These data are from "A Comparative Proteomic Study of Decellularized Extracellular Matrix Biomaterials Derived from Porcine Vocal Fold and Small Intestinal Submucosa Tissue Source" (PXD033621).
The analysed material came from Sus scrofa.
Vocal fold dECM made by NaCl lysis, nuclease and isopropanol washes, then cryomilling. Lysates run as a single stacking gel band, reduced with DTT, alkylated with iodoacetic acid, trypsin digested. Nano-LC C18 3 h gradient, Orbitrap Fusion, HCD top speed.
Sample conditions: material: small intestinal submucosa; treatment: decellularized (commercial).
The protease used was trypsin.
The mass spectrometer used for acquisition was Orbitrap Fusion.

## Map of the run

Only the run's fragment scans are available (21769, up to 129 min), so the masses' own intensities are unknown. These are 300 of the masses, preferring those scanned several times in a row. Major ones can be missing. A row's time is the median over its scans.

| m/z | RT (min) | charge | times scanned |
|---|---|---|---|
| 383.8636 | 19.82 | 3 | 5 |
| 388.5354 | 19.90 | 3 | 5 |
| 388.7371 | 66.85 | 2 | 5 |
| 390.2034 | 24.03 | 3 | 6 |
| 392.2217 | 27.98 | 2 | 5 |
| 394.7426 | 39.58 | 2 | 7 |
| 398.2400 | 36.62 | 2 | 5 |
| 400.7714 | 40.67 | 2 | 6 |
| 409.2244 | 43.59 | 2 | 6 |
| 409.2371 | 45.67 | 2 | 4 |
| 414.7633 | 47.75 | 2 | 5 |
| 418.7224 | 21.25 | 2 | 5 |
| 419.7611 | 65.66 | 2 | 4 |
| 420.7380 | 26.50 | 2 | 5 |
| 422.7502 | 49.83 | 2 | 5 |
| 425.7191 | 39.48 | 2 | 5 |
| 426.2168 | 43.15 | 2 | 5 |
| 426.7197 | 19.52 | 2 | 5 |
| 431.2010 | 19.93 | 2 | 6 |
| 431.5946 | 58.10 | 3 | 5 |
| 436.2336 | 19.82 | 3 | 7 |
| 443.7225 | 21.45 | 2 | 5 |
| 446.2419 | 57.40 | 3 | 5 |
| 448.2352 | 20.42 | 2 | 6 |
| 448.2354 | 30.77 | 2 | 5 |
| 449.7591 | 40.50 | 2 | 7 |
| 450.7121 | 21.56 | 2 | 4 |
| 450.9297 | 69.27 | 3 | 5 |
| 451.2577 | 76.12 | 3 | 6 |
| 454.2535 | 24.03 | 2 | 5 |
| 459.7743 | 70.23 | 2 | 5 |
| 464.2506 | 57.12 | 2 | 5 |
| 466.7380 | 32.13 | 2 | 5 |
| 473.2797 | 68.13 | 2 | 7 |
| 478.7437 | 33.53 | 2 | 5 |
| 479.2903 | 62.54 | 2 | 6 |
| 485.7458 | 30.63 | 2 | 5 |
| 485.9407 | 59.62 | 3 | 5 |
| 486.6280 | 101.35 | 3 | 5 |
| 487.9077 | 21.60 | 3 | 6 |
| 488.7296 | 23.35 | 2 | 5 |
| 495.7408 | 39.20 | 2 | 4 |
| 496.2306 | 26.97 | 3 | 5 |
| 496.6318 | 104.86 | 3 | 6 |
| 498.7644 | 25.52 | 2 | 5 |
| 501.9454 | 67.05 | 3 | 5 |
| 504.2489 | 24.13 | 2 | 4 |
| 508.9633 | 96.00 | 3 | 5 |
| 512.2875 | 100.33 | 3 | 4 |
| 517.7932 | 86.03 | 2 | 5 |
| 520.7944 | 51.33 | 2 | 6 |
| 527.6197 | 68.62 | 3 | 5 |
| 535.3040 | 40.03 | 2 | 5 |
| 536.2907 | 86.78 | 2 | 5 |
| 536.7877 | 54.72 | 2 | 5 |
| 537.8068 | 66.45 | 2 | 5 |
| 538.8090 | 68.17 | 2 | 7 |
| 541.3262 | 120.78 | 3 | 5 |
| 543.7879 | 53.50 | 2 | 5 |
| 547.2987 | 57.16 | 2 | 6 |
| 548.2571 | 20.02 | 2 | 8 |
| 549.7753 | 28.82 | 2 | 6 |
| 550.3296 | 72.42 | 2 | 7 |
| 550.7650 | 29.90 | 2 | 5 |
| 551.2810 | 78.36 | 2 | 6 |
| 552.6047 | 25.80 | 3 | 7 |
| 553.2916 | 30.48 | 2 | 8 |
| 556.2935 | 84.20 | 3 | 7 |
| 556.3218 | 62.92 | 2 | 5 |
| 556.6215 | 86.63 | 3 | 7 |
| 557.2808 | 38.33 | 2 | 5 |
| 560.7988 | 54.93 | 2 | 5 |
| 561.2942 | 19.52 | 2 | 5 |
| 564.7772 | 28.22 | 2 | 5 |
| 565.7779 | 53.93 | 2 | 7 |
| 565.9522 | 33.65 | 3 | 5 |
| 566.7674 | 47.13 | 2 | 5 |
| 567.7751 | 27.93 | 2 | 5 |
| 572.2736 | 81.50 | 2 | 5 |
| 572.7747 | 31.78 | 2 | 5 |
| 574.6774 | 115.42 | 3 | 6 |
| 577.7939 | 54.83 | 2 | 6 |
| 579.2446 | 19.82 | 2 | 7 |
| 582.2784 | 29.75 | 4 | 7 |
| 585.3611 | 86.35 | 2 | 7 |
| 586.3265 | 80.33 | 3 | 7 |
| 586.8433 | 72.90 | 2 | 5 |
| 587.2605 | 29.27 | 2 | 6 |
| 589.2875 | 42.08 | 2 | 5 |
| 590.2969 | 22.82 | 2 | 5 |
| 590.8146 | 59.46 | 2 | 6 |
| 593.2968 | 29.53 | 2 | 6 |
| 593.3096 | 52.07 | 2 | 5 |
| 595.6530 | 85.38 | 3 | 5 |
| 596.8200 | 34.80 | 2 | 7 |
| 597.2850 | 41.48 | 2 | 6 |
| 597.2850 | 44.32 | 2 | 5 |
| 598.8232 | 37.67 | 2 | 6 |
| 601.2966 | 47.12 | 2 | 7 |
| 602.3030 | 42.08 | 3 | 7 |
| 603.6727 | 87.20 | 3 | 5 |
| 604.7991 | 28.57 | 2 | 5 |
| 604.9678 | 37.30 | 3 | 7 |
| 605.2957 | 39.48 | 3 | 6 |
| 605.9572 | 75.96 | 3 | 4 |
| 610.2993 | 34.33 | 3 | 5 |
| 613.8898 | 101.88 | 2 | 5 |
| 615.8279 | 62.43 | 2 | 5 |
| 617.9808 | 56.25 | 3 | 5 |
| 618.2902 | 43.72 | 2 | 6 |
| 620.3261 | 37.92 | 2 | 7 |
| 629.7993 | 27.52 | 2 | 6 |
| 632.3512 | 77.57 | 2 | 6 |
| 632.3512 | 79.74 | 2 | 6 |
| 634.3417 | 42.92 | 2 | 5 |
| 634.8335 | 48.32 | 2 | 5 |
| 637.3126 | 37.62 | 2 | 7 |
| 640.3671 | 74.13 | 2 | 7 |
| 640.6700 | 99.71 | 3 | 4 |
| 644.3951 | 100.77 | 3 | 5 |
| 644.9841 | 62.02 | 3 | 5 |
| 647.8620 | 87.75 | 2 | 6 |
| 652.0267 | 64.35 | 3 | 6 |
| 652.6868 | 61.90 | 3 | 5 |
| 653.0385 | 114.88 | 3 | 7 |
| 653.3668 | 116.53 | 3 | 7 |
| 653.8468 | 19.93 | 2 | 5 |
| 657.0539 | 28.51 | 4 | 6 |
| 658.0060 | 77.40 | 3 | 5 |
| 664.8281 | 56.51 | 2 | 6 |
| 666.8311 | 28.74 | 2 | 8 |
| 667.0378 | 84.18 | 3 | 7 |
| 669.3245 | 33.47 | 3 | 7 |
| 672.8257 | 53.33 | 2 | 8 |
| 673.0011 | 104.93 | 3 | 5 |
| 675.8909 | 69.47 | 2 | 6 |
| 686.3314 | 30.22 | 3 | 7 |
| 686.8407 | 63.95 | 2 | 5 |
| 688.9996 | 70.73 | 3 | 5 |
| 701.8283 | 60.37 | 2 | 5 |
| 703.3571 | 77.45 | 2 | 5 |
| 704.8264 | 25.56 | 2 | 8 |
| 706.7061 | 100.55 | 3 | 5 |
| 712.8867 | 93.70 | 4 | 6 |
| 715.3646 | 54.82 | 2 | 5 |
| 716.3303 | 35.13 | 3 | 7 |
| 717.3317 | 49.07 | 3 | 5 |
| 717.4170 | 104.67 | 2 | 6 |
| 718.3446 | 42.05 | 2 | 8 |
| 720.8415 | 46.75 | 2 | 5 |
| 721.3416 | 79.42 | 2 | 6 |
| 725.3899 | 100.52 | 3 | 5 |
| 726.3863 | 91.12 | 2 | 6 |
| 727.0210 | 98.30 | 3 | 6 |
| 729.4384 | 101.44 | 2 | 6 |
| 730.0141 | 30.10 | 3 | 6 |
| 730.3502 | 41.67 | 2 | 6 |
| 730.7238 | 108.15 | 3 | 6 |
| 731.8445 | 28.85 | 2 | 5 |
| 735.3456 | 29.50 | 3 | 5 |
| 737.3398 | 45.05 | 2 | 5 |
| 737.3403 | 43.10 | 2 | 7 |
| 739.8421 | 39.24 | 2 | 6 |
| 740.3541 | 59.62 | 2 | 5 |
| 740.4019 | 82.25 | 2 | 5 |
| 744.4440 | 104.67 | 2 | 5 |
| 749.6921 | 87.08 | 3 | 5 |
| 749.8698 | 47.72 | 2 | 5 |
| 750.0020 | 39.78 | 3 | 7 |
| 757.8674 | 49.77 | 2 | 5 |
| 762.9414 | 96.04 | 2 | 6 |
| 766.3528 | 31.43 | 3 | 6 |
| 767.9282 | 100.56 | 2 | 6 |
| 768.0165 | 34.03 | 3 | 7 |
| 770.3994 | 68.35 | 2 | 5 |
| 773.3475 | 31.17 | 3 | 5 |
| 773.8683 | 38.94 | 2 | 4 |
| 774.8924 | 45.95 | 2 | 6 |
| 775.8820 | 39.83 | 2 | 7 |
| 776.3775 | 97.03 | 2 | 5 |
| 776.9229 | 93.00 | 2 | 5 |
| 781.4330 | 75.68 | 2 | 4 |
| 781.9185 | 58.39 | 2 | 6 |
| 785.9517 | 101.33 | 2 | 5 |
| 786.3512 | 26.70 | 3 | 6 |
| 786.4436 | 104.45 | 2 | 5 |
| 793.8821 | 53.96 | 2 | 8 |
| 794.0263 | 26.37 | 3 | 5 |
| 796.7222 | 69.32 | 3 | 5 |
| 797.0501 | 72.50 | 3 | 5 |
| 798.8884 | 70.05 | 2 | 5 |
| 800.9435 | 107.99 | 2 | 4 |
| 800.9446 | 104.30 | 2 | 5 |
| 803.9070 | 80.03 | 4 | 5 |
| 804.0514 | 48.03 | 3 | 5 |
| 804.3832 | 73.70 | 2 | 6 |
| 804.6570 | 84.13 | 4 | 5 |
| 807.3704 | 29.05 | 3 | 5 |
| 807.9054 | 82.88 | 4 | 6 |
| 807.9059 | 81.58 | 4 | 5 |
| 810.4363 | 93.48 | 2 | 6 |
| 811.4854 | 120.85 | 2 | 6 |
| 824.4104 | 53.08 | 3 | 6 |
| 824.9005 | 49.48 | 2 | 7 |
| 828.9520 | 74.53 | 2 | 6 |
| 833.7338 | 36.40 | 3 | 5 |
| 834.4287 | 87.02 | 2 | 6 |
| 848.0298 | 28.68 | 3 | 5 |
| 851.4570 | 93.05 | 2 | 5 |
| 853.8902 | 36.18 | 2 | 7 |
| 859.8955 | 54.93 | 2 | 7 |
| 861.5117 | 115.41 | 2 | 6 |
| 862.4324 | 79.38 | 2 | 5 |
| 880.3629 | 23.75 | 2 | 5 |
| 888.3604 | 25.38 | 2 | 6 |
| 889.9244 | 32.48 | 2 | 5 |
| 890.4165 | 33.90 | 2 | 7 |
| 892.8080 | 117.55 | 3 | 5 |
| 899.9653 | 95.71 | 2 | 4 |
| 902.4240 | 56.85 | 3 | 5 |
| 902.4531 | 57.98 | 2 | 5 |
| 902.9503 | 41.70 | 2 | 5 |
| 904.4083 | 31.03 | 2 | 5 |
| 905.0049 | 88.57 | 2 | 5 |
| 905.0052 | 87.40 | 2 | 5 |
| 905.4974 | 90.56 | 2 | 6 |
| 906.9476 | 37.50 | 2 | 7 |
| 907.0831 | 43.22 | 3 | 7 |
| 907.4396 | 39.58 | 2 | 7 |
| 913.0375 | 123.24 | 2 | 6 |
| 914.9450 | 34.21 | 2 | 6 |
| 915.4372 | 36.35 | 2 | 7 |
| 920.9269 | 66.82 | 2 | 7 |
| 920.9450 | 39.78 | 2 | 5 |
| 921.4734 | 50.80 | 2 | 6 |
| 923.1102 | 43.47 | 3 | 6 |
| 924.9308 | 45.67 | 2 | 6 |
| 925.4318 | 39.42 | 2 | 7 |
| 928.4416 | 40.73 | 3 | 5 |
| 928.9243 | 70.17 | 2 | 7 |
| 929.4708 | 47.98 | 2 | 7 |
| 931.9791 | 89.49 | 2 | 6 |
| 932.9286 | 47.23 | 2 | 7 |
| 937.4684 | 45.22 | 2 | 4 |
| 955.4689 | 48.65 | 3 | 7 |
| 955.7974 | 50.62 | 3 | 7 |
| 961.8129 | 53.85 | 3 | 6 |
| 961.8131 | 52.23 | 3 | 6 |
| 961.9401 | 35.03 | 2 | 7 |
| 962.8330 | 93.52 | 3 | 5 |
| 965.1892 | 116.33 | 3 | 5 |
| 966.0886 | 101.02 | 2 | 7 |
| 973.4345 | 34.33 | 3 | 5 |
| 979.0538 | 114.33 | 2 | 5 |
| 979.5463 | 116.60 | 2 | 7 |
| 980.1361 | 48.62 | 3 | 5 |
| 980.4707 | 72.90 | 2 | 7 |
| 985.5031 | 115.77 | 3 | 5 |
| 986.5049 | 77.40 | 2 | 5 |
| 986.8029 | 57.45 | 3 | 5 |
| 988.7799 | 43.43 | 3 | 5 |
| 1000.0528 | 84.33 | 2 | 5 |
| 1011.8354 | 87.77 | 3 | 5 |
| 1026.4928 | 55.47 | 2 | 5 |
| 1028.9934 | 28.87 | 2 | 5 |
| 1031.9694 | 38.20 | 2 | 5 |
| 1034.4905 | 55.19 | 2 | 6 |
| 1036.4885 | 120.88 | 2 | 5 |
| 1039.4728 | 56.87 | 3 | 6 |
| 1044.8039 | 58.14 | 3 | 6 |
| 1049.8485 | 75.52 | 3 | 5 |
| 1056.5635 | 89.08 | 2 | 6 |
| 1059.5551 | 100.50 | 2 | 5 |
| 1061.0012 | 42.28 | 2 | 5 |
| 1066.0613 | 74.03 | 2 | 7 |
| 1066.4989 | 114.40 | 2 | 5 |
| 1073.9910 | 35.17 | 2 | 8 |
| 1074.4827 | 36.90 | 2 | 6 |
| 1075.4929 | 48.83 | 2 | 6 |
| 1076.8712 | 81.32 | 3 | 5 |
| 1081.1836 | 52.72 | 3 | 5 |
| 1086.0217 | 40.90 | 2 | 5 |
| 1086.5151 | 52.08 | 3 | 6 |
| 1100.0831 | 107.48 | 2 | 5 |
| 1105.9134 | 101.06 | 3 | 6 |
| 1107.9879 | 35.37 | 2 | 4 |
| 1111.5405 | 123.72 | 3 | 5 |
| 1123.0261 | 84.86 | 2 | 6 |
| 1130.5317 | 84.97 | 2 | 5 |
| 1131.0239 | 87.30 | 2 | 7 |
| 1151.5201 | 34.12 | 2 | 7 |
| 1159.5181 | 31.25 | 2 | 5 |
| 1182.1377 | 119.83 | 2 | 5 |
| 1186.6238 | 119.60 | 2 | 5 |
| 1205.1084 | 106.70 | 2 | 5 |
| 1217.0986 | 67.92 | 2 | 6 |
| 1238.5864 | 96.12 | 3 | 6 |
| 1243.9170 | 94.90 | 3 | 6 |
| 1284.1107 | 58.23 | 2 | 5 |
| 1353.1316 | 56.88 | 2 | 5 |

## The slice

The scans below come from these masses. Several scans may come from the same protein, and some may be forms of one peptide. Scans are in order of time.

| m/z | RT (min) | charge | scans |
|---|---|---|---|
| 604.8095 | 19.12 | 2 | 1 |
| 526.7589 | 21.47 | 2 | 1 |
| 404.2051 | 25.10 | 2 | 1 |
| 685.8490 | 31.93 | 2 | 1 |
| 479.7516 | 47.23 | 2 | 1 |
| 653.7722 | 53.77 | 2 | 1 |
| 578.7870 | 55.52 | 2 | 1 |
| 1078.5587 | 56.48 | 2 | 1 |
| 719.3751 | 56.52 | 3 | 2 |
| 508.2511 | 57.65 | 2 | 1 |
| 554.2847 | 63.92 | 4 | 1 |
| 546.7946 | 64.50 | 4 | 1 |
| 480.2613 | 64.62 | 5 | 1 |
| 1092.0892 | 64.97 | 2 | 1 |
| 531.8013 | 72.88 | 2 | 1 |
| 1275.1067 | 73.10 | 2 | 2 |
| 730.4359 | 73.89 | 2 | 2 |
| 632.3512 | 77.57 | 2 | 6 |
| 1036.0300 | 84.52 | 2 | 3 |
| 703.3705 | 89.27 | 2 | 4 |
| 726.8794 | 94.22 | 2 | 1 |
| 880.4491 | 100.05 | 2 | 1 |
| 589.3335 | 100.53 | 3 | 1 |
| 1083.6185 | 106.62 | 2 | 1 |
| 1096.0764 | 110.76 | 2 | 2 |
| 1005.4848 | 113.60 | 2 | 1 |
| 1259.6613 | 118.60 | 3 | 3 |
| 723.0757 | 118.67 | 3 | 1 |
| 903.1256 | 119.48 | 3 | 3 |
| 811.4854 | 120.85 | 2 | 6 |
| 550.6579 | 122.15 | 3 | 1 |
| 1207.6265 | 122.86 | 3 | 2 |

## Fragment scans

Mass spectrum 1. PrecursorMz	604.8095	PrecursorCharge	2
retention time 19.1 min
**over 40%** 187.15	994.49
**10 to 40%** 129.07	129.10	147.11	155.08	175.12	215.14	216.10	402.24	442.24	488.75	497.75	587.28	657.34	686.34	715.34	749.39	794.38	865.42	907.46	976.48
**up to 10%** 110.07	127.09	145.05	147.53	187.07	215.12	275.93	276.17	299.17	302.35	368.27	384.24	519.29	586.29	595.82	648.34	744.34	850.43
Call: TLSGTTEESKR
Assignment confidence: confident
From: a variant or close relative of Collagen alpha-3(VI) chain (COL6A3, A0A8D0XST9)
Ion assignments:
175.12 → y1
187.15 → a2
215.14 → b2
488.75 → y9-H2O++
497.75 → y9++
519.29 → y4
648.34 → y5
749.39 → y6
850.43 → y7
907.46 → y8
976.48 → y9-H2O
994.49 → y9

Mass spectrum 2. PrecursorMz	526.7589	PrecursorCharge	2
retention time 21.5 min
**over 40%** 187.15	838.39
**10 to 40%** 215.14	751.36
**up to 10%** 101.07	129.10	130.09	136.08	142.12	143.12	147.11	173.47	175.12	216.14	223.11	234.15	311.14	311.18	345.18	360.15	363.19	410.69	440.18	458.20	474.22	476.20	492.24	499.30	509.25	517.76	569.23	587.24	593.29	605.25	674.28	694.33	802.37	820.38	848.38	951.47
Against scan 1, this peptide measures about 156.10 Da lighter. Shared peaks include that scan's b2. Moved by the same mass: that scan's y4 to 363.19 (y3 here), y5 to 492.24 (y4 here), y6 to 593.29 (y5 here), y7 to 694.33 (y6 here), y8 to 751.36 (y7 here).
Call: TLSGTTEESK
Assignment confidence: confident
From: a variant or close relative of Collagen alpha-3(VI) chain (COL6A3, A0A8D0XST9)
Ion assignments:
129.10 → y1-H2O
130.09 → y1-NH3
147.11 → y1
187.15 → a2
215.14 → b2
234.15 → y2
345.18 → y3-H2O
360.15 → int TEE
363.19 → y3
410.69 → y8-H2O++
474.22 → y4-H2O
492.24 → y4
517.76 → precursor-H2O++
593.29 → y5
694.33 → y6
751.36 → y7
820.38 → y8-H2O
838.39 → y8
951.47 → y9

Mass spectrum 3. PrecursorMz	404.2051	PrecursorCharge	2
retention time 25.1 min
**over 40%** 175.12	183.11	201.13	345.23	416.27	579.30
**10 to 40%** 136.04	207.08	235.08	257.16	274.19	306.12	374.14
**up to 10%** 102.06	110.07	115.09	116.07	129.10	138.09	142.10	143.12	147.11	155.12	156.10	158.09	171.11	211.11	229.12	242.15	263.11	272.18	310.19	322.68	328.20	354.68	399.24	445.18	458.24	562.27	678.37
Call: EVM[+31.9898]AAVR
Assignment confidence: fairly confident
From: Collagen alpha-3(VI) chain (COL6A3, A0A8D0XST9)
Ion assignments:
102.06 → a1
143.12 → int AV-CO
158.09 → y1-NH3
171.11 → int AV
175.12 → y1
201.13 → a2
207.08 → int M[+31.9898]A-CO
211.11 → b2-H2O
229.12 → b2
235.08 → int M[+31.9898]A
242.15 → int AAV
257.16 → y2-NH3
263.11 → int VM[+31.9898]
274.19 → y2
306.12 → int M[+31.9898]AA
328.20 → y3-NH3
345.23 → y3
374.14 → b3-H2O
399.24 → y4-NH3
416.27 → y4
445.18 → b4-H2O
562.27 → y5-NH3
579.30 → y5
678.37 → y6

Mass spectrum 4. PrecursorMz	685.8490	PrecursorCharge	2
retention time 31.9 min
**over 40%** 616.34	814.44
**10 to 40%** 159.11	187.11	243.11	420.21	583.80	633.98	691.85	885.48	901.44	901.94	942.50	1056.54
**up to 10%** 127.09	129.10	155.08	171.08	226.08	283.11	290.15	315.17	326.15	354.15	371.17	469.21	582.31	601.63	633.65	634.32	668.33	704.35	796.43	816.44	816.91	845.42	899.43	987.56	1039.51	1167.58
Call: SVQNGAPTPVSGEK
Assignment confidence: confident
From: Collagen alpha-3(VI) chain (COL6A3, A0A8D0XST9)
Ion assignments:
129.10 → y1-H2O
159.11 → a2
187.11 → b2
243.11 → int QN
315.17 → b3
371.17 → int QNGA
420.21 → y4
469.21 → b5-NH3
583.80 → y12-H2O++
616.34 → y6
796.43 → y8-H2O
814.44 → y8
885.48 → y9
942.50 → y10
1039.51 → y11-NH3
1056.54 → y11
1167.58 → y12-NH3

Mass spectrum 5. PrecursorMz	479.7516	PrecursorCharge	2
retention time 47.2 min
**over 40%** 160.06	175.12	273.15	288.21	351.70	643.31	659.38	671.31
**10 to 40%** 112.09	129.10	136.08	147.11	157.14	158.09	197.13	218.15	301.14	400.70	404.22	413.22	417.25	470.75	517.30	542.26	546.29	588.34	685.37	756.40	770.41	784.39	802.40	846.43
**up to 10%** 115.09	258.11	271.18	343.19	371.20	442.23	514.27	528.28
Call: [+27.9949]-LDREELR
Assignment confidence: fairly confident
From: Collagen alpha-3(VI) chain (COL6A3, A0A8D0XST9)
Ion assignments:
112.09 → immonium R-NH3
158.09 → y1-NH3
175.12 → y1
271.18 → y2-NH3
288.21 → y2
343.19 → y5-NH3++
351.70 → y5++
400.70 → y6-NH3++
413.22 → b3
417.25 → y3
470.75 → precursor-H2O++
514.27 → a4
528.28 → y4-H2O
542.26 → b4
546.29 → y4
643.31 → a5
671.31 → b5
685.37 → y5-NH3
756.40 → a6
784.39 → b6

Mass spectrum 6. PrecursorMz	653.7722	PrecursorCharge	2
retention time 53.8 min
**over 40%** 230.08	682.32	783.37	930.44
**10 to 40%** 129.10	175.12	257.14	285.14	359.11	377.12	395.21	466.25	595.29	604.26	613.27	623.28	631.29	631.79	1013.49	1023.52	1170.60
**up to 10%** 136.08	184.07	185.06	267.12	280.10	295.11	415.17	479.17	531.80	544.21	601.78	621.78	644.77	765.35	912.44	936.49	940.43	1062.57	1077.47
Call: N[+0.9840]NM[+15.9949]FTSEAGYR
Assignment confidence: leaning
Runners-up: NN[+0.9840]M[+15.9949]FTSEAGYR - doubtful
From: Collagen alpha-3(VI) chain (COL6A3, A0A8D0XST9)
Ion assignments (top candidate):
136.08 → immonium Y
175.12 → y1
230.08 → b2
295.11 → int M[+15.9949]F
359.11 → b3-H2O
377.12 → b3
395.21 → y3
466.25 → y4
595.29 → y5
621.78 → precursor-CH4SO++
644.77 → precursor-H2O++
682.32 → y6
765.35 → y7-H2O
783.37 → y7
912.44 → y8-H2O
930.44 → y8
1077.47 → y9

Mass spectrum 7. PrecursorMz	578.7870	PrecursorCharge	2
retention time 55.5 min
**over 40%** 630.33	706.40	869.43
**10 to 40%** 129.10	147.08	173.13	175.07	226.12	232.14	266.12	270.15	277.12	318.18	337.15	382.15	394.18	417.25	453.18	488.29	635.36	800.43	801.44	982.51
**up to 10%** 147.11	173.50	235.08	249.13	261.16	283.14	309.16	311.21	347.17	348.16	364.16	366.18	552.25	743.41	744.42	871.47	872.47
Call: SSIM[+31.9898]AFAVGNK
Assignment confidence: fairly confident
From: Collagen alpha-3(VI) chain (COL6A3, A0A8D0XST9)
Ion assignments:
129.10 → y1-H2O
147.08 → a2
147.11 → y1
175.07 → b2
235.08 → int M[+31.9898]A
249.13 → int IM[+31.9898]-CO
261.16 → y2
270.15 → b3-H2O
277.12 → int IM[+31.9898]
318.18 → y3
348.16 → int IM[+31.9898]A
364.16 → int SIM[+31.9898]
382.15 → int M[+31.9898]AF
417.25 → y4
453.18 → int M[+31.9898]AFA
488.29 → y5
635.36 → y6
706.40 → y7
869.43 → y8
982.51 → y9

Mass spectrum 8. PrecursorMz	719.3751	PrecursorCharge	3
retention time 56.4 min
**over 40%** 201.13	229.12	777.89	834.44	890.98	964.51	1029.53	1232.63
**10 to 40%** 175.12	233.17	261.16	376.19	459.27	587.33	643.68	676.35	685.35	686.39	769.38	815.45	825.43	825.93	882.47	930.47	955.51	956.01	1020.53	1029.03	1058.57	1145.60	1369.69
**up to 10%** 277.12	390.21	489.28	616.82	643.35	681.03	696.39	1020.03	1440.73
Call: VEFLLNAHSSKDEVQNAVR
Assignment confidence: confident
From: Collagen alpha-3(VI) chain (COL6A3, A0A8D0XST9)
Ion assignments:
175.12 → y1
201.13 → a2
229.12 → b2
233.17 → int FL-CO
261.16 → int FL
277.12 → int EF
376.19 → b3
390.21 → int EFL
459.27 → y4
489.28 → b4
587.33 → y5
616.82 → y11++
643.35 → y17+++
643.68 → y17+++ 13C
676.35 → y12-H2O++
685.35 → y12++
769.38 → y14-NH3++
777.89 → y14++
815.45 → y7
825.43 → y15-H2O++
825.93 → y15-NH3++
834.44 → y15++
882.47 → y16-NH3++
890.98 → y16++
930.47 → y8
955.51 → y17-H2O++
956.01 → y17-NH3++
964.51 → y17++
1020.03 → y18-H2O++
1020.53 → y18-NH3++
1029.03 → y18++
1029.53 → y18++ 13C
1058.57 → y9
1145.60 → y10
1232.63 → y11
1369.69 → y12
1440.73 → y13

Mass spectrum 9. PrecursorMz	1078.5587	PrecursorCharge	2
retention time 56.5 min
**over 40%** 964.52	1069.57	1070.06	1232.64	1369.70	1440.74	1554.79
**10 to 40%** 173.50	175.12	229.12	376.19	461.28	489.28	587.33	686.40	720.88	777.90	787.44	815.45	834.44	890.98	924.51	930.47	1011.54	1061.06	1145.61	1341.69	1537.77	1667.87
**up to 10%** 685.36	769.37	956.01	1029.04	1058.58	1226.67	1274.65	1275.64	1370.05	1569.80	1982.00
Same neutral mass as scan 8, in a different charge state and at about the same time. The peaks in common include that scan's y12, y12++, y13, y14++, y15++, y16++, y17++ and y18++.
Call: VEFLLNAHSSKDEVQNAVR
Assignment confidence: confident
From: Collagen alpha-3(VI) chain (COL6A3, A0A8D0XST9)
Ion assignments:
175.12 → y1
229.12 → b2
376.19 → b3
461.28 → a4
489.28 → b4
587.33 → y5
685.36 → y12++
686.40 → y6
720.88 → y13++
769.37 → y14-NH3++
777.90 → y14++
787.44 → b7
815.45 → y7
834.44 → y15++
890.98 → y16++
924.51 → b8
930.47 → y8
956.01 → y17-NH3++
964.52 → y17++
1011.54 → b9
1029.04 → y18++
1058.58 → y9
1069.57 → precursor-H2O++
1070.06 → precursor-NH3++
1145.61 → y10
1226.67 → b11
1232.64 → y11
1341.69 → b12
1369.70 → y12
1440.74 → y13
1537.77 → y14-NH3
1554.79 → y14
1569.80 → b14
1667.87 → y15
1982.00 → b18

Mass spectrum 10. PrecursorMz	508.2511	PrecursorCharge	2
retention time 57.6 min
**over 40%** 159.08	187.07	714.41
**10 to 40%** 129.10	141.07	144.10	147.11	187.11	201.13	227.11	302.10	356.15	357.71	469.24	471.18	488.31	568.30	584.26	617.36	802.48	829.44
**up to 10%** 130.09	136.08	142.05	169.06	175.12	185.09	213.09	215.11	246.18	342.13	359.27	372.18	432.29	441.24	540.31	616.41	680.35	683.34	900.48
Call: N[+0.9840]ADPEELVK
Assignment confidence: confident
From: Collagen alpha-3(VI) chain (COL6A3, A0A8D0XST9)
Ion assignments:
129.10 → y1-H2O
130.09 → y1-NH3
147.11 → y1
159.08 → a2
169.06 → b2-H2O
185.09 → int DP-CO
187.07 → b2
213.09 → int DP
227.11 → int PE
246.18 → y2
302.10 → b3
342.13 → int DPE
356.15 → int PEE
357.71 → y6++
359.27 → y3
372.18 → int EEL
469.24 → int PEEL
471.18 → int DPEE
488.31 → y4
568.30 → int PEELV
617.36 → y5
714.41 → y6
829.44 → y7
900.48 → y8

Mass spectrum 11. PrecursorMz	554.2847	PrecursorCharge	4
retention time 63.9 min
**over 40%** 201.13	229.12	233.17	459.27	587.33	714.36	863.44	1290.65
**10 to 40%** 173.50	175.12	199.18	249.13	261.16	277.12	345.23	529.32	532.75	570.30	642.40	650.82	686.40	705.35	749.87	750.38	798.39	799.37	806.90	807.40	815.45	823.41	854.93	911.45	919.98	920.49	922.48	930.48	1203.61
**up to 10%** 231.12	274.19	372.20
Compared with scan 8, this peptide measures about 58.01 Da heavier. Recurring here: scan 8's b2, y1, y4, y5, y7 and y8. Moved by the same mass, divided by the ion's charge: scan 8's y10 to 1203.61, y11 to 1290.65, y12++ to 714.36, y14++ to 806.90, y15++ to 863.44.
Call: VEFLLNAHSSK[+58.0055]DEVQNAVR
Assignment confidence: leaning
From: Collagen alpha-3(VI) chain (COL6A3, A0A8D0XST9), if the peptide is right
Ion assignments:
175.12 → y1
201.13 → a2
229.12 → b2
233.17 → int FL-CO
249.13 → int EF-CO
261.16 → int FL
274.19 → y2
277.12 → int EF
345.23 → y3
459.27 → y4
587.33 → y5
686.40 → y6
705.35 → y12-H2O++
714.36 → y12++
749.87 → y13++
750.38 → y13++ 13C
798.39 → y14-NH3++
806.90 → y14++
807.40 → y14++ 13C
815.45 → y7
854.93 → y15-NH3++
863.44 → y15++
919.98 → y16++
920.49 → y16++ 13C
930.48 → y8
1203.61 → y10
1290.65 → y11

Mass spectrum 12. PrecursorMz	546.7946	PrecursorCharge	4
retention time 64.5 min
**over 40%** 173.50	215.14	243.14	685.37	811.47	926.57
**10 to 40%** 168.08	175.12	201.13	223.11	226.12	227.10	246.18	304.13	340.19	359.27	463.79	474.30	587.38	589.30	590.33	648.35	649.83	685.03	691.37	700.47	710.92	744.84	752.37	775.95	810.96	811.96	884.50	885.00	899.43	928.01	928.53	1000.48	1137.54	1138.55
Call: IESSFAEHQTKPEILN[+0.9840]LVK
Assignment confidence: confident
From: Collagen alpha-3(VI) chain (COL6A3, A0A8D0XST9)
Ion assignments:
215.14 → a2
227.10 → int PE
243.14 → b2
246.18 → y2
340.19 → int PEI
359.27 → y3
463.79 → y8++
474.30 → y4
587.38 → y5
700.47 → y6
710.92 → y12++
810.96 → y14++
811.47 → y14++ 13C
884.50 → y15++
885.00 → y15++ 13C
926.57 → y8
928.01 → y16++

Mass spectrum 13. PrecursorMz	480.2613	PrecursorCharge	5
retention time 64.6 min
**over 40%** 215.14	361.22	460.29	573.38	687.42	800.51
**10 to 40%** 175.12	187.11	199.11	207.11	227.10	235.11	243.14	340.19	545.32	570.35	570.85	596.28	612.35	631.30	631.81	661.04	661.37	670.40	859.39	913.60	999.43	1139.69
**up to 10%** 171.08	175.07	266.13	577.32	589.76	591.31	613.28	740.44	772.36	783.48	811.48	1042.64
Relative to scan 12, this peptide measures about 213.12 Da heavier. Shared peaks include that scan's b2. Moved by the same mass, divided by the ion's charge: that scan's y4 to 687.42 (y5 here), y5 to 800.51 (y6 here), y6 to 913.60 (y7 here), y8 to 1139.69 (y9 here), y8++ to 570.35 (y9++ here).
Call: IESSFAEHQTKPEILNLVK[+58.0055]R
Assignment confidence: leaning
From: Collagen alpha-3(VI) chain (COL6A3, A0A8D0XST9), if the peptide is right
Ion assignments:
175.07 → int SS
175.12 → y1
199.11 → int PE-CO
207.11 → int SF-CO
215.14 → a2
227.10 → int PE
235.11 → int SF
243.14 → b2
266.13 → int HQ
340.19 → int PEI
361.22 → y2
460.29 → y3
545.32 → y13+++
570.35 → y9++
570.85 → y9++ 13C
573.38 → y4
661.04 → y16+++
661.37 → y16+++ 13C
670.40 → y5-NH3
687.42 → y5
740.44 → y12-NH3++
783.48 → y6-NH3
800.51 → y6
913.60 → y7
1042.64 → y8
1139.69 → y9

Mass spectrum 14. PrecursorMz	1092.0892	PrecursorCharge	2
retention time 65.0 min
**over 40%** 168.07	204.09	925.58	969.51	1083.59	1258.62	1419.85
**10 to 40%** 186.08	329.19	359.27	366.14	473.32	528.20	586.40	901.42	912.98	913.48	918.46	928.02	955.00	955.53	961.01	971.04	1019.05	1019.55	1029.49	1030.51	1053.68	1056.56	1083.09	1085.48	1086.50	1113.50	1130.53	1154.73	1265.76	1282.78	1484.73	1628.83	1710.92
Against scan 12, the neutral mass is about 0.99 Da lighter. Recurring here: scan 12's y3. Moved by the same mass: scan 12's y4 to 473.32, y5 to 586.40, y8 to 925.58.
Call: IESSFAEHQTKPEILNLVK
Assignment confidence: confident
From: Collagen alpha-3(VI) chain (COL6A3, A0A8D0XST9)
Ion assignments:
359.27 → y3
473.32 → y4
586.40 → y5
901.42 → b8
912.98 → b16++
913.48 → b16++ 13C
925.58 → y8
961.01 → b17-NH3++
969.51 → b17++
971.04 → y17++
1019.05 → b18++
1019.55 → b18++ 13C
1029.49 → b9
1053.68 → y9
1083.09 → precursor-H2O++
1083.59 → precursor-NH3++
1113.50 → b10-NH3
1130.53 → b10
1154.73 → y10
1258.62 → b11
1265.76 → y11-NH3
1282.78 → y11
1419.85 → y12
1484.73 → b13
1710.92 → b15

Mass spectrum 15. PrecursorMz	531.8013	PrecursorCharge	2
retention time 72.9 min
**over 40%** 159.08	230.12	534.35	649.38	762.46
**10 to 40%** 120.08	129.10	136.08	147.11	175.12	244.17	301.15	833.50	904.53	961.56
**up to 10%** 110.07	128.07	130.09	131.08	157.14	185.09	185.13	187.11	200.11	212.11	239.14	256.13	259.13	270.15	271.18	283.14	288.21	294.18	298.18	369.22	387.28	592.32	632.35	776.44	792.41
Call: TGAALDFVLR
Assignment confidence: confident
From: Collagen alpha-3(VI) chain (COL6A3, A0A8D0XST9)
Ion assignments:
120.08 → immonium F
131.08 → a2
157.14 → int AL-CO
159.08 → b2
175.12 → y1
185.13 → int AL
200.11 → int GAA
212.11 → b3-H2O
230.12 → b3
271.18 → y2-NH3
283.14 → b4-H2O
288.21 → y2
301.15 → b4
387.28 → y3
534.35 → y4
632.35 → y5-NH3
649.38 → y5
762.46 → y6
833.50 → y7
904.53 → y8
961.56 → y9

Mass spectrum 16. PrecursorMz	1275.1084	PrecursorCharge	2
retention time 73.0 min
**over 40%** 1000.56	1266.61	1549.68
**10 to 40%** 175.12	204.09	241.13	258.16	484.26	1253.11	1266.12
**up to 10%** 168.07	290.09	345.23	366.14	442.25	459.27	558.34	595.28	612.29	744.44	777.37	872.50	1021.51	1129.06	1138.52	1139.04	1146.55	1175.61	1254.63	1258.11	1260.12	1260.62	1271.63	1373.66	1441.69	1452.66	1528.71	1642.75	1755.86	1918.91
Call: TRPEFYLNSYM[+31.9898]DQQSVVNAVR
Assignment confidence: fairly confident
From: Collagen alpha-3(VI) chain (COL6A3, A0A8D0XST9)
Ion assignments:
175.12 → y1
241.13 → b2-NH3
258.16 → b2
345.23 → y3
442.25 → y4-NH3
459.27 → y4
484.26 → b4
558.34 → y5
744.44 → y7
777.37 → b6-NH3
872.50 → y8
1000.56 → y9
1021.51 → b8
1138.52 → b19++
1146.55 → y19++
1260.62 → y11-H2O
1266.12 → precursor-H2O++
1266.61 → precursor-NH3++
1271.63 → b10
1441.69 → y12
1528.71 → y13
1549.68 → b12
1642.75 → y14
1755.86 → y15
1918.91 → y16

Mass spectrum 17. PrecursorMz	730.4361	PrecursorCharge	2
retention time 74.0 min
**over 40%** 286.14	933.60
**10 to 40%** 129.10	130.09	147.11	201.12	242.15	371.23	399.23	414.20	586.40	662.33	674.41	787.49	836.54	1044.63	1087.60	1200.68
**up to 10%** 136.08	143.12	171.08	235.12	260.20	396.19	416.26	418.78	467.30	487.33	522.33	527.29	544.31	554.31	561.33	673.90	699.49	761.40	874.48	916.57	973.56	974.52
Call: IGDLQPHIVNLLK
Assignment confidence: confident
From: Collagen alpha-3(VI) chain (COL6A3, A0A8D0XST9)
Ion assignments:
129.10 → y1-H2O
130.09 → y1-NH3
143.12 → a2
147.11 → y1
235.12 → int PH
242.15 → int LQ
260.20 → y2
286.14 → b3
371.23 → a4
399.23 → b4
414.20 → int GDLQ
418.78 → y7++
467.30 → y8++
487.33 → y4
527.29 → b5
544.31 → b10++
586.40 → y5
673.90 → y12++
674.41 → int PHIVNL
699.49 → y6
761.40 → b7
836.54 → y7
874.48 → b8
916.57 → y8-NH3
933.60 → y8
973.56 → b9
1044.63 → y9-NH3
1087.60 → b10
1200.68 → b11

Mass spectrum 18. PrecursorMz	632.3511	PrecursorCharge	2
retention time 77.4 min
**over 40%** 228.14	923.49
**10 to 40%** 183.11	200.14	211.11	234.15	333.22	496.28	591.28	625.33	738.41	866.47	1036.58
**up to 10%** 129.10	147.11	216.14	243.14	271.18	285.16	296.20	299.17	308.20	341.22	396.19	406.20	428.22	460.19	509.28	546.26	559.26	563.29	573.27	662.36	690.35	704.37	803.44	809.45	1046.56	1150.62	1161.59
Call: INIGGALEYVSK
Assignment confidence: confident
From: Collagen alpha-3(VI) chain (COL6A3, A0A8D0XST9)
Ion assignments:
129.10 → y1-H2O
147.11 → y1
200.14 → a2
211.11 → b2-NH3
216.14 → y2-H2O
228.14 → b2
234.15 → y2
243.14 → int LE
285.16 → int NIG
299.17 → int IGGA
333.22 → y3
341.22 → b3
406.20 → int LEY
496.28 → y4
509.28 → b6-NH3
625.33 → y5
738.41 → y6
809.45 → y7
866.47 → y8
923.49 → y9
1036.58 → y10
1150.62 → y11

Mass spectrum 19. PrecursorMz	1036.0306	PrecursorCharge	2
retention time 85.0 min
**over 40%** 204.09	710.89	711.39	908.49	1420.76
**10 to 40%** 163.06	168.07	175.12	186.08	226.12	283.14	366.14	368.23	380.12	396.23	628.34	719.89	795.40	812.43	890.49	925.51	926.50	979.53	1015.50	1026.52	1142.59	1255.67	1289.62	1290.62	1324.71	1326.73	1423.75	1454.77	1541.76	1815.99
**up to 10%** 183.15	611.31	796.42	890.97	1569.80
Call: M[+15.9949]KP[+15.9949]LDGAALYTGSALEFVR
Assignment confidence: tentative
From: Collagen alpha-3(VI) chain (COL6A3, A0A8D0XST9), if the peptide is right
Ion assignments:
175.12 → y1
628.34 → y11++
979.53 → y9
1142.59 → y10
1255.67 → y11
1454.77 → y14
1569.80 → y15

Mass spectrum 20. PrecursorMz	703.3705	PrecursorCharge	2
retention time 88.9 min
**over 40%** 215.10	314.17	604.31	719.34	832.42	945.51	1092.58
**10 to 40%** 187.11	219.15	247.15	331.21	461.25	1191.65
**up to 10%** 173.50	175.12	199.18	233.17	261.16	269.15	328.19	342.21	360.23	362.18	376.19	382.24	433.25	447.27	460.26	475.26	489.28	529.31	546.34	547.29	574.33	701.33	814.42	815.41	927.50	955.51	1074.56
Call: DVVFLIDGSEGVR
Assignment confidence: confident
From: Collagen alpha-3(VI) chain (COL6A3, A0A8D0XST9)
Ion assignments:
175.12 → y1
187.11 → a2
215.10 → b2
219.15 → int VF-CO
233.17 → int FL-CO
247.15 → int VF
261.16 → int FL
314.17 → b3
331.21 → y3
342.21 → int LID
360.23 → int VFL
433.25 → a4
460.26 → y4
461.25 → b4
489.28 → int FLID
546.34 → a5
547.29 → y5
574.33 → b5
604.31 → y6
701.33 → y7-H2O
719.34 → y7
814.42 → y8-H2O
832.42 → y8
927.50 → y9-H2O
945.51 → y9
1074.56 → y10-H2O
1092.58 → y10
1191.65 → y11

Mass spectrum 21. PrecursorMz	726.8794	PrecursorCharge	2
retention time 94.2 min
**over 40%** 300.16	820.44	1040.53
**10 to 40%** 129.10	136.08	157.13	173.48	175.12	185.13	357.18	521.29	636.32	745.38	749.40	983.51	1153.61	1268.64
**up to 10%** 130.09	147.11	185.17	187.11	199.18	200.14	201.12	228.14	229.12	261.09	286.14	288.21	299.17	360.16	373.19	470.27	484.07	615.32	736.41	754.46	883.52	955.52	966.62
Call: ALN[+0.9840]LGYALDFAQR
Assignment confidence: confident
From: Collagen alpha-3(VI) chain (COL6A3, A0A8D0XST9)
Ion assignments:
136.08 → immonium Y
157.13 → a2
175.12 → y1
185.13 → b2
201.12 → int LN[+0.9840]-CO
229.12 → int LN[+0.9840]
286.14 → int N[+0.9840]LG
300.16 → b3
470.27 → b5
521.29 → y4
615.32 → b6-H2O
636.32 → y5
749.40 → y6
820.44 → y7
983.51 → y8
1040.53 → y9
1153.61 → y10
1268.64 → y11

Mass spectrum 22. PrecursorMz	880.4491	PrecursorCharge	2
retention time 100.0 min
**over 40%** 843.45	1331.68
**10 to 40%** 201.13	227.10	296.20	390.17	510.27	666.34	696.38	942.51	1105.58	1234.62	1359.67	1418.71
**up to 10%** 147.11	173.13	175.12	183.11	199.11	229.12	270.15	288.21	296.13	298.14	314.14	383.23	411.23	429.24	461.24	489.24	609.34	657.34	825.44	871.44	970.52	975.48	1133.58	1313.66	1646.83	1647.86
Call: ISLS[+27.9949]PEYVFSVSTFR
Assignment confidence: leaning
Runners-up: IS[+27.9949]LSPEYVFSVSTFR - doubtful
From: Collagen alpha-3(VI) chain (COL6A3, A0A8D0XST9)
Ion assignments (top candidate):
173.13 → a2
175.12 → y1
183.11 → b2-H2O
199.11 → int PE-CO
201.13 → b2
227.10 → int PE
229.12 → int LS[+27.9949]
296.20 → b3-H2O
390.17 → int PEY
411.23 → b4-H2O
429.24 → b4
489.24 → int PEYV
510.27 → y4
609.34 → y5
657.34 → y11-H2O++
666.34 → y11++
696.38 → y6
825.44 → y7-H2O
843.45 → y7
871.44 → precursor-H2O++
942.51 → y8
1105.58 → y9
1234.62 → y10
1313.66 → y11-H2O
1331.68 → y11
1646.83 → y14

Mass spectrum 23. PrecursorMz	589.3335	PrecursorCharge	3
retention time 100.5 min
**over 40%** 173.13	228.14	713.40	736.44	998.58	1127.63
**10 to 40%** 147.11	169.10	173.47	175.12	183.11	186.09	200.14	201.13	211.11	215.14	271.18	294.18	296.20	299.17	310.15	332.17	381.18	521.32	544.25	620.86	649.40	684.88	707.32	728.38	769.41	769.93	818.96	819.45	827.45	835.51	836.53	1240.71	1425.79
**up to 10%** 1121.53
Relative to scan 18, the neutral mass is about 502.29 Da heavier. Shared peaks include that scan's b2 and y1. Moved by the same mass: that scan's y2 to 736.44 (y6 here), y3 to 835.51 (y7 here), y4 to 998.58 (y8 here), y5 to 1127.63 (y9 here), y6 to 1240.71 (y10 here).
Call: INIGGALEYVSKNIFK
Assignment confidence: confident
From: Collagen alpha-3(VI) chain (COL6A3, A0A8D0XST9)
Ion assignments:
147.11 → y1
186.09 → int GGA
200.14 → a2
211.11 → b2-NH3
228.14 → b2
294.18 → y2
299.17 → int IGGA
521.32 → y4
620.86 → y10++
684.88 → y12++
713.40 → y13++
736.44 → y6
835.51 → y7
998.58 → y8
1127.63 → y9
1240.71 → y10
1425.79 → y13

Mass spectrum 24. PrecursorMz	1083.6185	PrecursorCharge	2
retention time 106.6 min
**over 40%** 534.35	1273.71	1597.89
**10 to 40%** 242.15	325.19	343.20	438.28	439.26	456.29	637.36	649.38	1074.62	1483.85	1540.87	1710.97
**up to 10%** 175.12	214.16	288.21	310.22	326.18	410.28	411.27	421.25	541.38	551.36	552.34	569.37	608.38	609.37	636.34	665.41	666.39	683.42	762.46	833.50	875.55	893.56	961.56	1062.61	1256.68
Against scan 15, this peptide measures about 1103.63 Da heavier. Recurring here: that scan's y1, y2, y4, y5, y6, y7 and y9.
Call: QLTLLGGPIPNTGAALDFVLR
Assignment confidence: confident
From: Collagen alpha-3(VI) chain (COL6A3, A0A8D0XST9)
Ion assignments:
175.12 → y1
214.16 → a2
242.15 → b2
288.21 → y2
325.19 → b3-H2O
326.18 → b3-NH3
343.20 → b3
438.28 → b4-H2O
439.26 → b4-NH3
456.29 → b4
534.35 → y4
541.38 → a5
551.36 → b5-H2O
552.34 → b5-NH3
569.37 → b5
608.38 → b6-H2O
609.37 → b6-NH3
637.36 → y12++
649.38 → y5
665.41 → b7-H2O
666.39 → b7-NH3
683.42 → b7
762.46 → y6
833.50 → y7
875.55 → b9-H2O
893.56 → b9
961.56 → y9
1062.61 → y10
1074.62 → precursor-H2O++
1256.68 → y12-NH3
1273.71 → y12
1483.85 → y14
1540.87 → y15
1597.89 → y16
1710.97 → y17

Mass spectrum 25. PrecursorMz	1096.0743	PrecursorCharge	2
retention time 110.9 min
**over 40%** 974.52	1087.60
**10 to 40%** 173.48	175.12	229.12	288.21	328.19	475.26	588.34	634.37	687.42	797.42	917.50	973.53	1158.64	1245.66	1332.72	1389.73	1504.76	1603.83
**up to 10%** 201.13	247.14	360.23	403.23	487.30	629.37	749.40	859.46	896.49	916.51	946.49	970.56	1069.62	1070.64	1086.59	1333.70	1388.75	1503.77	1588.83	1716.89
Call: DIVFLVDGSSALGPAN[+0.9840]FQAIR
Assignment confidence: confident
From: Collagen alpha-3(VI) chain (COL6A3, A0A8D0XST9)
Ion assignments:
175.12 → y1
201.13 → a2
229.12 → b2
247.14 → int VF
288.21 → y2
328.19 → b3
360.23 → int IVF
475.26 → b4
487.30 → y4
588.34 → b5
634.37 → y5
687.42 → b6
749.40 → y6
859.46 → b8
917.50 → y8
946.49 → b9
974.52 → y9
1087.60 → y10
1158.64 → y11
1245.66 → y12
1389.73 → y14
1504.76 → y15
1603.83 → y16
1716.89 → y17

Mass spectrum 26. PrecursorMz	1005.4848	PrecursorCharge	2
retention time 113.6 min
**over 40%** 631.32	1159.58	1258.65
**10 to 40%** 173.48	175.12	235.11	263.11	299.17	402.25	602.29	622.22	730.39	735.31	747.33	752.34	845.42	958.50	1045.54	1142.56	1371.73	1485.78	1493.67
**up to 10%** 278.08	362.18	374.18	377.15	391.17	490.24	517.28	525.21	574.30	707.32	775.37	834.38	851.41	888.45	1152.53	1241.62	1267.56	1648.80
Call: DFVM[+31.9898]NLVNSLDVGGDNIR
Assignment confidence: fairly confident
From: Collagen alpha-3(VI) chain (COL6A3, A0A8D0XST9)
Ion assignments:
175.12 → y1
235.11 → a2
263.11 → b2
278.08 → int M[+31.9898]N
362.18 → b3
377.15 → int VM[+31.9898]N
391.17 → int M[+31.9898]NL
402.25 → y3
490.24 → int VM[+31.9898]NL
517.28 → y4
525.21 → b4
574.30 → y5
622.22 → b5-NH3
631.32 → y6
730.39 → y7
735.31 → b6-NH3
752.34 → b6
834.38 → b7-NH3
845.42 → y8
851.41 → b7
958.50 → y9
1045.54 → y10
1142.56 → y11-NH3
1159.58 → y11
1241.62 → y12-NH3
1258.65 → y12
1371.73 → y13
1485.78 → y14
1648.80 → y15

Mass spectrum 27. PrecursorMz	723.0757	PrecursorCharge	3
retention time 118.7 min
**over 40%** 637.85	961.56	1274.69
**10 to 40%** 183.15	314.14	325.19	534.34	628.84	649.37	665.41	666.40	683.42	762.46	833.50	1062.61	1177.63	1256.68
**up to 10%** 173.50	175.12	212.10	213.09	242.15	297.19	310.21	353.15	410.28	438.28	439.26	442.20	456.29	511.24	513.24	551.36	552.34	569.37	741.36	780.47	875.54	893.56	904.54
Relative to scan 24, this peptide measures about 0.98 Da heavier. The peaks in common include scan 24's b9, y1, y4, y5, y6, y7, y9 and y10. Shifted by that mass, divided by the ion's charge: scan 24's y12 to 1274.69, y12++ to 637.85.
Call: QLTLLGGPIPN[+0.9840]TGAALDFVLR
Assignment confidence: confident
From: Collagen alpha-3(VI) chain (COL6A3, A0A8D0XST9)
Ion assignments:
175.12 → y1
212.10 → int GGP
213.09 → int PN[+0.9840]
242.15 → b2
314.14 → int PN[+0.9840]T
325.19 → y5++
438.28 → b4-H2O
439.26 → b4-NH3
442.20 → int PN[+0.9840]TGA
456.29 → b4
513.24 → int PN[+0.9840]TGAA
534.34 → y4
551.36 → b5-H2O
552.34 → b5-NH3
569.37 → b5
628.84 → y12-H2O++
637.85 → y12++
649.37 → y5
665.41 → b7-H2O
683.42 → b7
762.46 → y6
780.47 → b8
833.50 → y7
875.54 → b9-H2O
893.56 → b9
904.54 → y8
961.56 → y9
1062.61 → y10
1177.63 → y11
1256.68 → y12-H2O
1274.69 → y12

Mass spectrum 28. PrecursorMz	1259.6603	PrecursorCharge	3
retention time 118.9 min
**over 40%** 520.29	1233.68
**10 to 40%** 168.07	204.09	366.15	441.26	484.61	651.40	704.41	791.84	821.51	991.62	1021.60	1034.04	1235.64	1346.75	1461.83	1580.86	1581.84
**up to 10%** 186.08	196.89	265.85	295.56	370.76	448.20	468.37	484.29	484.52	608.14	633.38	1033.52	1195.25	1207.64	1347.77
Call: no confident match

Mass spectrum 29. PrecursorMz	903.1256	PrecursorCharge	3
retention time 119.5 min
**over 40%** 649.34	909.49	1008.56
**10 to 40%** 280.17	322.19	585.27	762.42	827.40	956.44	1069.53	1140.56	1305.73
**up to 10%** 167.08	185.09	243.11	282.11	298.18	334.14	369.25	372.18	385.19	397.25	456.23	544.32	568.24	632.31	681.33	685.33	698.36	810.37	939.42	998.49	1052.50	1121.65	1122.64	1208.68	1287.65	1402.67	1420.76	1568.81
Call: AANQAELEEIAFDPSLVFIPTEFR
Assignment confidence: confident
From: a variant or close relative of Collagen alpha-3(VI) chain (COL6A3, A0A8D0XST9)
Ion assignments:
167.08 → int PS-H2O
185.09 → int PS
243.11 → int NQ
280.17 → int PSL-H2O
298.18 → int PSL
322.19 → y2
334.14 → int AFD
372.18 → int ELE
385.19 → b4
397.25 → int PSLV
456.23 → b5
544.32 → int PSLVF
568.24 → b6-NH3
585.27 → b6
632.31 → y5-NH3
649.34 → y5
681.33 → b7-NH3
698.36 → b7
762.42 → y6
810.37 → b8-NH3
827.40 → b8
909.49 → y7
939.42 → b9-NH3
956.44 → b9
1008.56 → y8
1052.50 → b10-NH3
1069.53 → b10
1121.65 → y9
1140.56 → b11
1208.68 → y10
1287.65 → b12
1305.73 → y11
1402.67 → b13
1420.76 → y12

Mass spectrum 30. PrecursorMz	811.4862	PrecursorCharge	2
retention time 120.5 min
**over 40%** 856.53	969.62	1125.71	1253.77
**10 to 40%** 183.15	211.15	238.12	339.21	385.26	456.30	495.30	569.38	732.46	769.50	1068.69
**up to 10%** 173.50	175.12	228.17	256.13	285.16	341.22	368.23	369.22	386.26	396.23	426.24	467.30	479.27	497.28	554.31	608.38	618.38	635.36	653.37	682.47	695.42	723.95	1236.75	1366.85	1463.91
Call: ASPLQGVLSSLLAPLR
Assignment confidence: confident
From: Collagen alpha-3(VI) chain (COL6A3, A0A8D0XST9)
Ion assignments:
175.12 → y1
183.15 → int PL-CO
211.15 → int PL
238.12 → b3-H2O
256.13 → b3
285.16 → int QGV
339.21 → int PLQ
341.22 → a4
368.23 → y3-NH3
369.22 → b4
385.26 → y3
396.23 → int PLQG
426.24 → int SPLQ
456.30 → y4
479.27 → b5-H2O
495.30 → int PLQGV
497.28 → b5
554.31 → b6
569.38 → y5
608.38 → int PLQGVL
618.38 → y12-H2O++
635.36 → b7-H2O
653.37 → b7
682.47 → y6
723.95 → y14-NH3++
732.46 → y14++
769.50 → y7
856.53 → y8
969.62 → y9
1068.69 → y10
1125.71 → y11
1236.75 → y12-NH3
1253.77 → y12
1366.85 → y13
1463.91 → y14

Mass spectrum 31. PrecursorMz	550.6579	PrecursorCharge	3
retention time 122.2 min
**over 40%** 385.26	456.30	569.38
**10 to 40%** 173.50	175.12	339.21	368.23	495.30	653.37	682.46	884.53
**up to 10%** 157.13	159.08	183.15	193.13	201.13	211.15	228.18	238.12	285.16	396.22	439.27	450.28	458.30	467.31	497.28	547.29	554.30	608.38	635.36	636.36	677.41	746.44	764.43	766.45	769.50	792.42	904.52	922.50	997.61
Against scan 30, the neutral mass is about 27.99 Da heavier. Recurring here: that scan's b6, b7, y1, y3, y4, y5, y6 and y7. Moved by the same mass: that scan's y8 to 884.53, y9 to 997.61.
Call: ASPLQGVLS[+27.9949]SLLAPLR
Assignment confidence: fairly confident
From: Collagen alpha-3(VI) chain (COL6A3, A0A8D0XST9)
Ion assignments:
159.08 → b2
175.12 → y1
183.15 → int PL-CO
193.13 → y3++
201.13 → int SL
211.15 → int PL
238.12 → b3-H2O
285.16 → int QGV
339.21 → int PLQ
368.23 → y3-NH3
385.26 → y3
439.27 → y4-NH3
456.30 → y4
495.30 → int PLQGV
497.28 → b5
554.30 → b6
569.38 → y5
635.36 → b7-H2O
653.37 → b7
682.46 → y6
766.45 → b8
769.50 → y7
884.53 → y8
997.61 → y9

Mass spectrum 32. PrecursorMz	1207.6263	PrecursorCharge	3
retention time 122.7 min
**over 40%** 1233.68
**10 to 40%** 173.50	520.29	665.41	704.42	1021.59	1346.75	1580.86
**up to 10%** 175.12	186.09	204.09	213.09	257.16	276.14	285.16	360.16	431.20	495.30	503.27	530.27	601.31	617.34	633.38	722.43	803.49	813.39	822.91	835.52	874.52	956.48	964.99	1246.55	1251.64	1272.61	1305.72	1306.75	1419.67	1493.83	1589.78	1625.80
Call: unidentified

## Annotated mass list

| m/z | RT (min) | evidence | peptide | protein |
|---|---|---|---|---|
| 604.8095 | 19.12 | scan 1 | TLSGTTEESKR | a variant or close relative of COL6A3 |
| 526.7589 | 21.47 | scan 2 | TLSGTTEESK | a variant or close relative of COL6A3 |
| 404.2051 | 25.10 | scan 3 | EVM[+31.9898]AAVR | COL6A3 |
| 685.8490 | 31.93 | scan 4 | SVQNGAPTPVSGEK | COL6A3 |
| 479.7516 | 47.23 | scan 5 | [+27.9949]-LDREELR | COL6A3 |
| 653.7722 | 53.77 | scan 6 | N[+0.9840]NM[+15.9949]FTSEAGYR (site uncertain) | COL6A3 |
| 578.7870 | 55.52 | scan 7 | SSIM[+31.9898]AFAVGNK | COL6A3 |
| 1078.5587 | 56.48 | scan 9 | VEFLLNAHSSKDEVQNAVR | COL6A3 |
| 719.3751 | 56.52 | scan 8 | VEFLLNAHSSKDEVQNAVR | COL6A3 |
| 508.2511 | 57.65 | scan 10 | N[+0.9840]ADPEELVK | COL6A3 |
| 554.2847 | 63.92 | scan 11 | VEFLLNAHSSK[+58.0055]DEVQNAVR (uncertain) | COL6A3, if the peptide is right |
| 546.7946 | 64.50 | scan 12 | IESSFAEHQTKPEILN[+0.9840]LVK | COL6A3 |
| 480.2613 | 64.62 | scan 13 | IESSFAEHQTKPEILNLVK[+58.0055]R (uncertain) | COL6A3, if the peptide is right |
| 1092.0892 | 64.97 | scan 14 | IESSFAEHQTKPEILNLVK | COL6A3 |
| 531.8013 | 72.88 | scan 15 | TGAALDFVLR | COL6A3 |
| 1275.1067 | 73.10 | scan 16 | TRPEFYLNSYM[+31.9898]DQQSVVNAVR | COL6A3 |
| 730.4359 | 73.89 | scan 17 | IGDLQPHIVNLLK | COL6A3 |
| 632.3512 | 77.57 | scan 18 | INIGGALEYVSK | COL6A3 |
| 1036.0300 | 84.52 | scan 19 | M[+15.9949]KP[+15.9949]LDGAALYTGSALEFVR (only a guess) | COL6A3, if the peptide is right |
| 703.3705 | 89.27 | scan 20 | DVVFLIDGSEGVR | COL6A3 |
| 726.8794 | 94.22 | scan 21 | ALN[+0.9840]LGYALDFAQR | COL6A3 |
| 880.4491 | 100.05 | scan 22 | ISLS[+27.9949]PEYVFSVSTFR (site uncertain) | COL6A3 |
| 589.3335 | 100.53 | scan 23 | INIGGALEYVSKNIFK | COL6A3 |
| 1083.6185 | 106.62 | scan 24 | QLTLLGGPIPNTGAALDFVLR | COL6A3 |
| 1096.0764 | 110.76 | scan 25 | DIVFLVDGSSALGPAN[+0.9840]FQAIR | COL6A3 |
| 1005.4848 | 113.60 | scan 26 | DFVM[+31.9898]NLVNSLDVGGDNIR | COL6A3 |
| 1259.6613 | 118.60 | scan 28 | no label | - |
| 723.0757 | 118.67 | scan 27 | QLTLLGGPIPN[+0.9840]TGAALDFVLR | COL6A3 |
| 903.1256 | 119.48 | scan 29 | AANQAELEEIAFDPSLVFIPTEFR | a variant or close relative of COL6A3 |
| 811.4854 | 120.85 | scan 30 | ASPLQGVLSSLLAPLR | COL6A3 |
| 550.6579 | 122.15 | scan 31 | ASPLQGVLS[+27.9949]SLLAPLR | COL6A3 |
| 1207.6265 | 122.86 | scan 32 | no label | - |

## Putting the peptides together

- Scans 1, 2, 3, 4, 5, 6, 7, 8, 9, 10, 12, 14, 15, 16, 17, 18, 20, 21, 22, 23, 24, 25, 26, 27, 29, 30 and 31: 23 peptides of Collagen alpha-3(VI) chain (COL6A3, A0A8D0XST9) or of its close relatives. Scans 11, 13 and 19 may belong here too.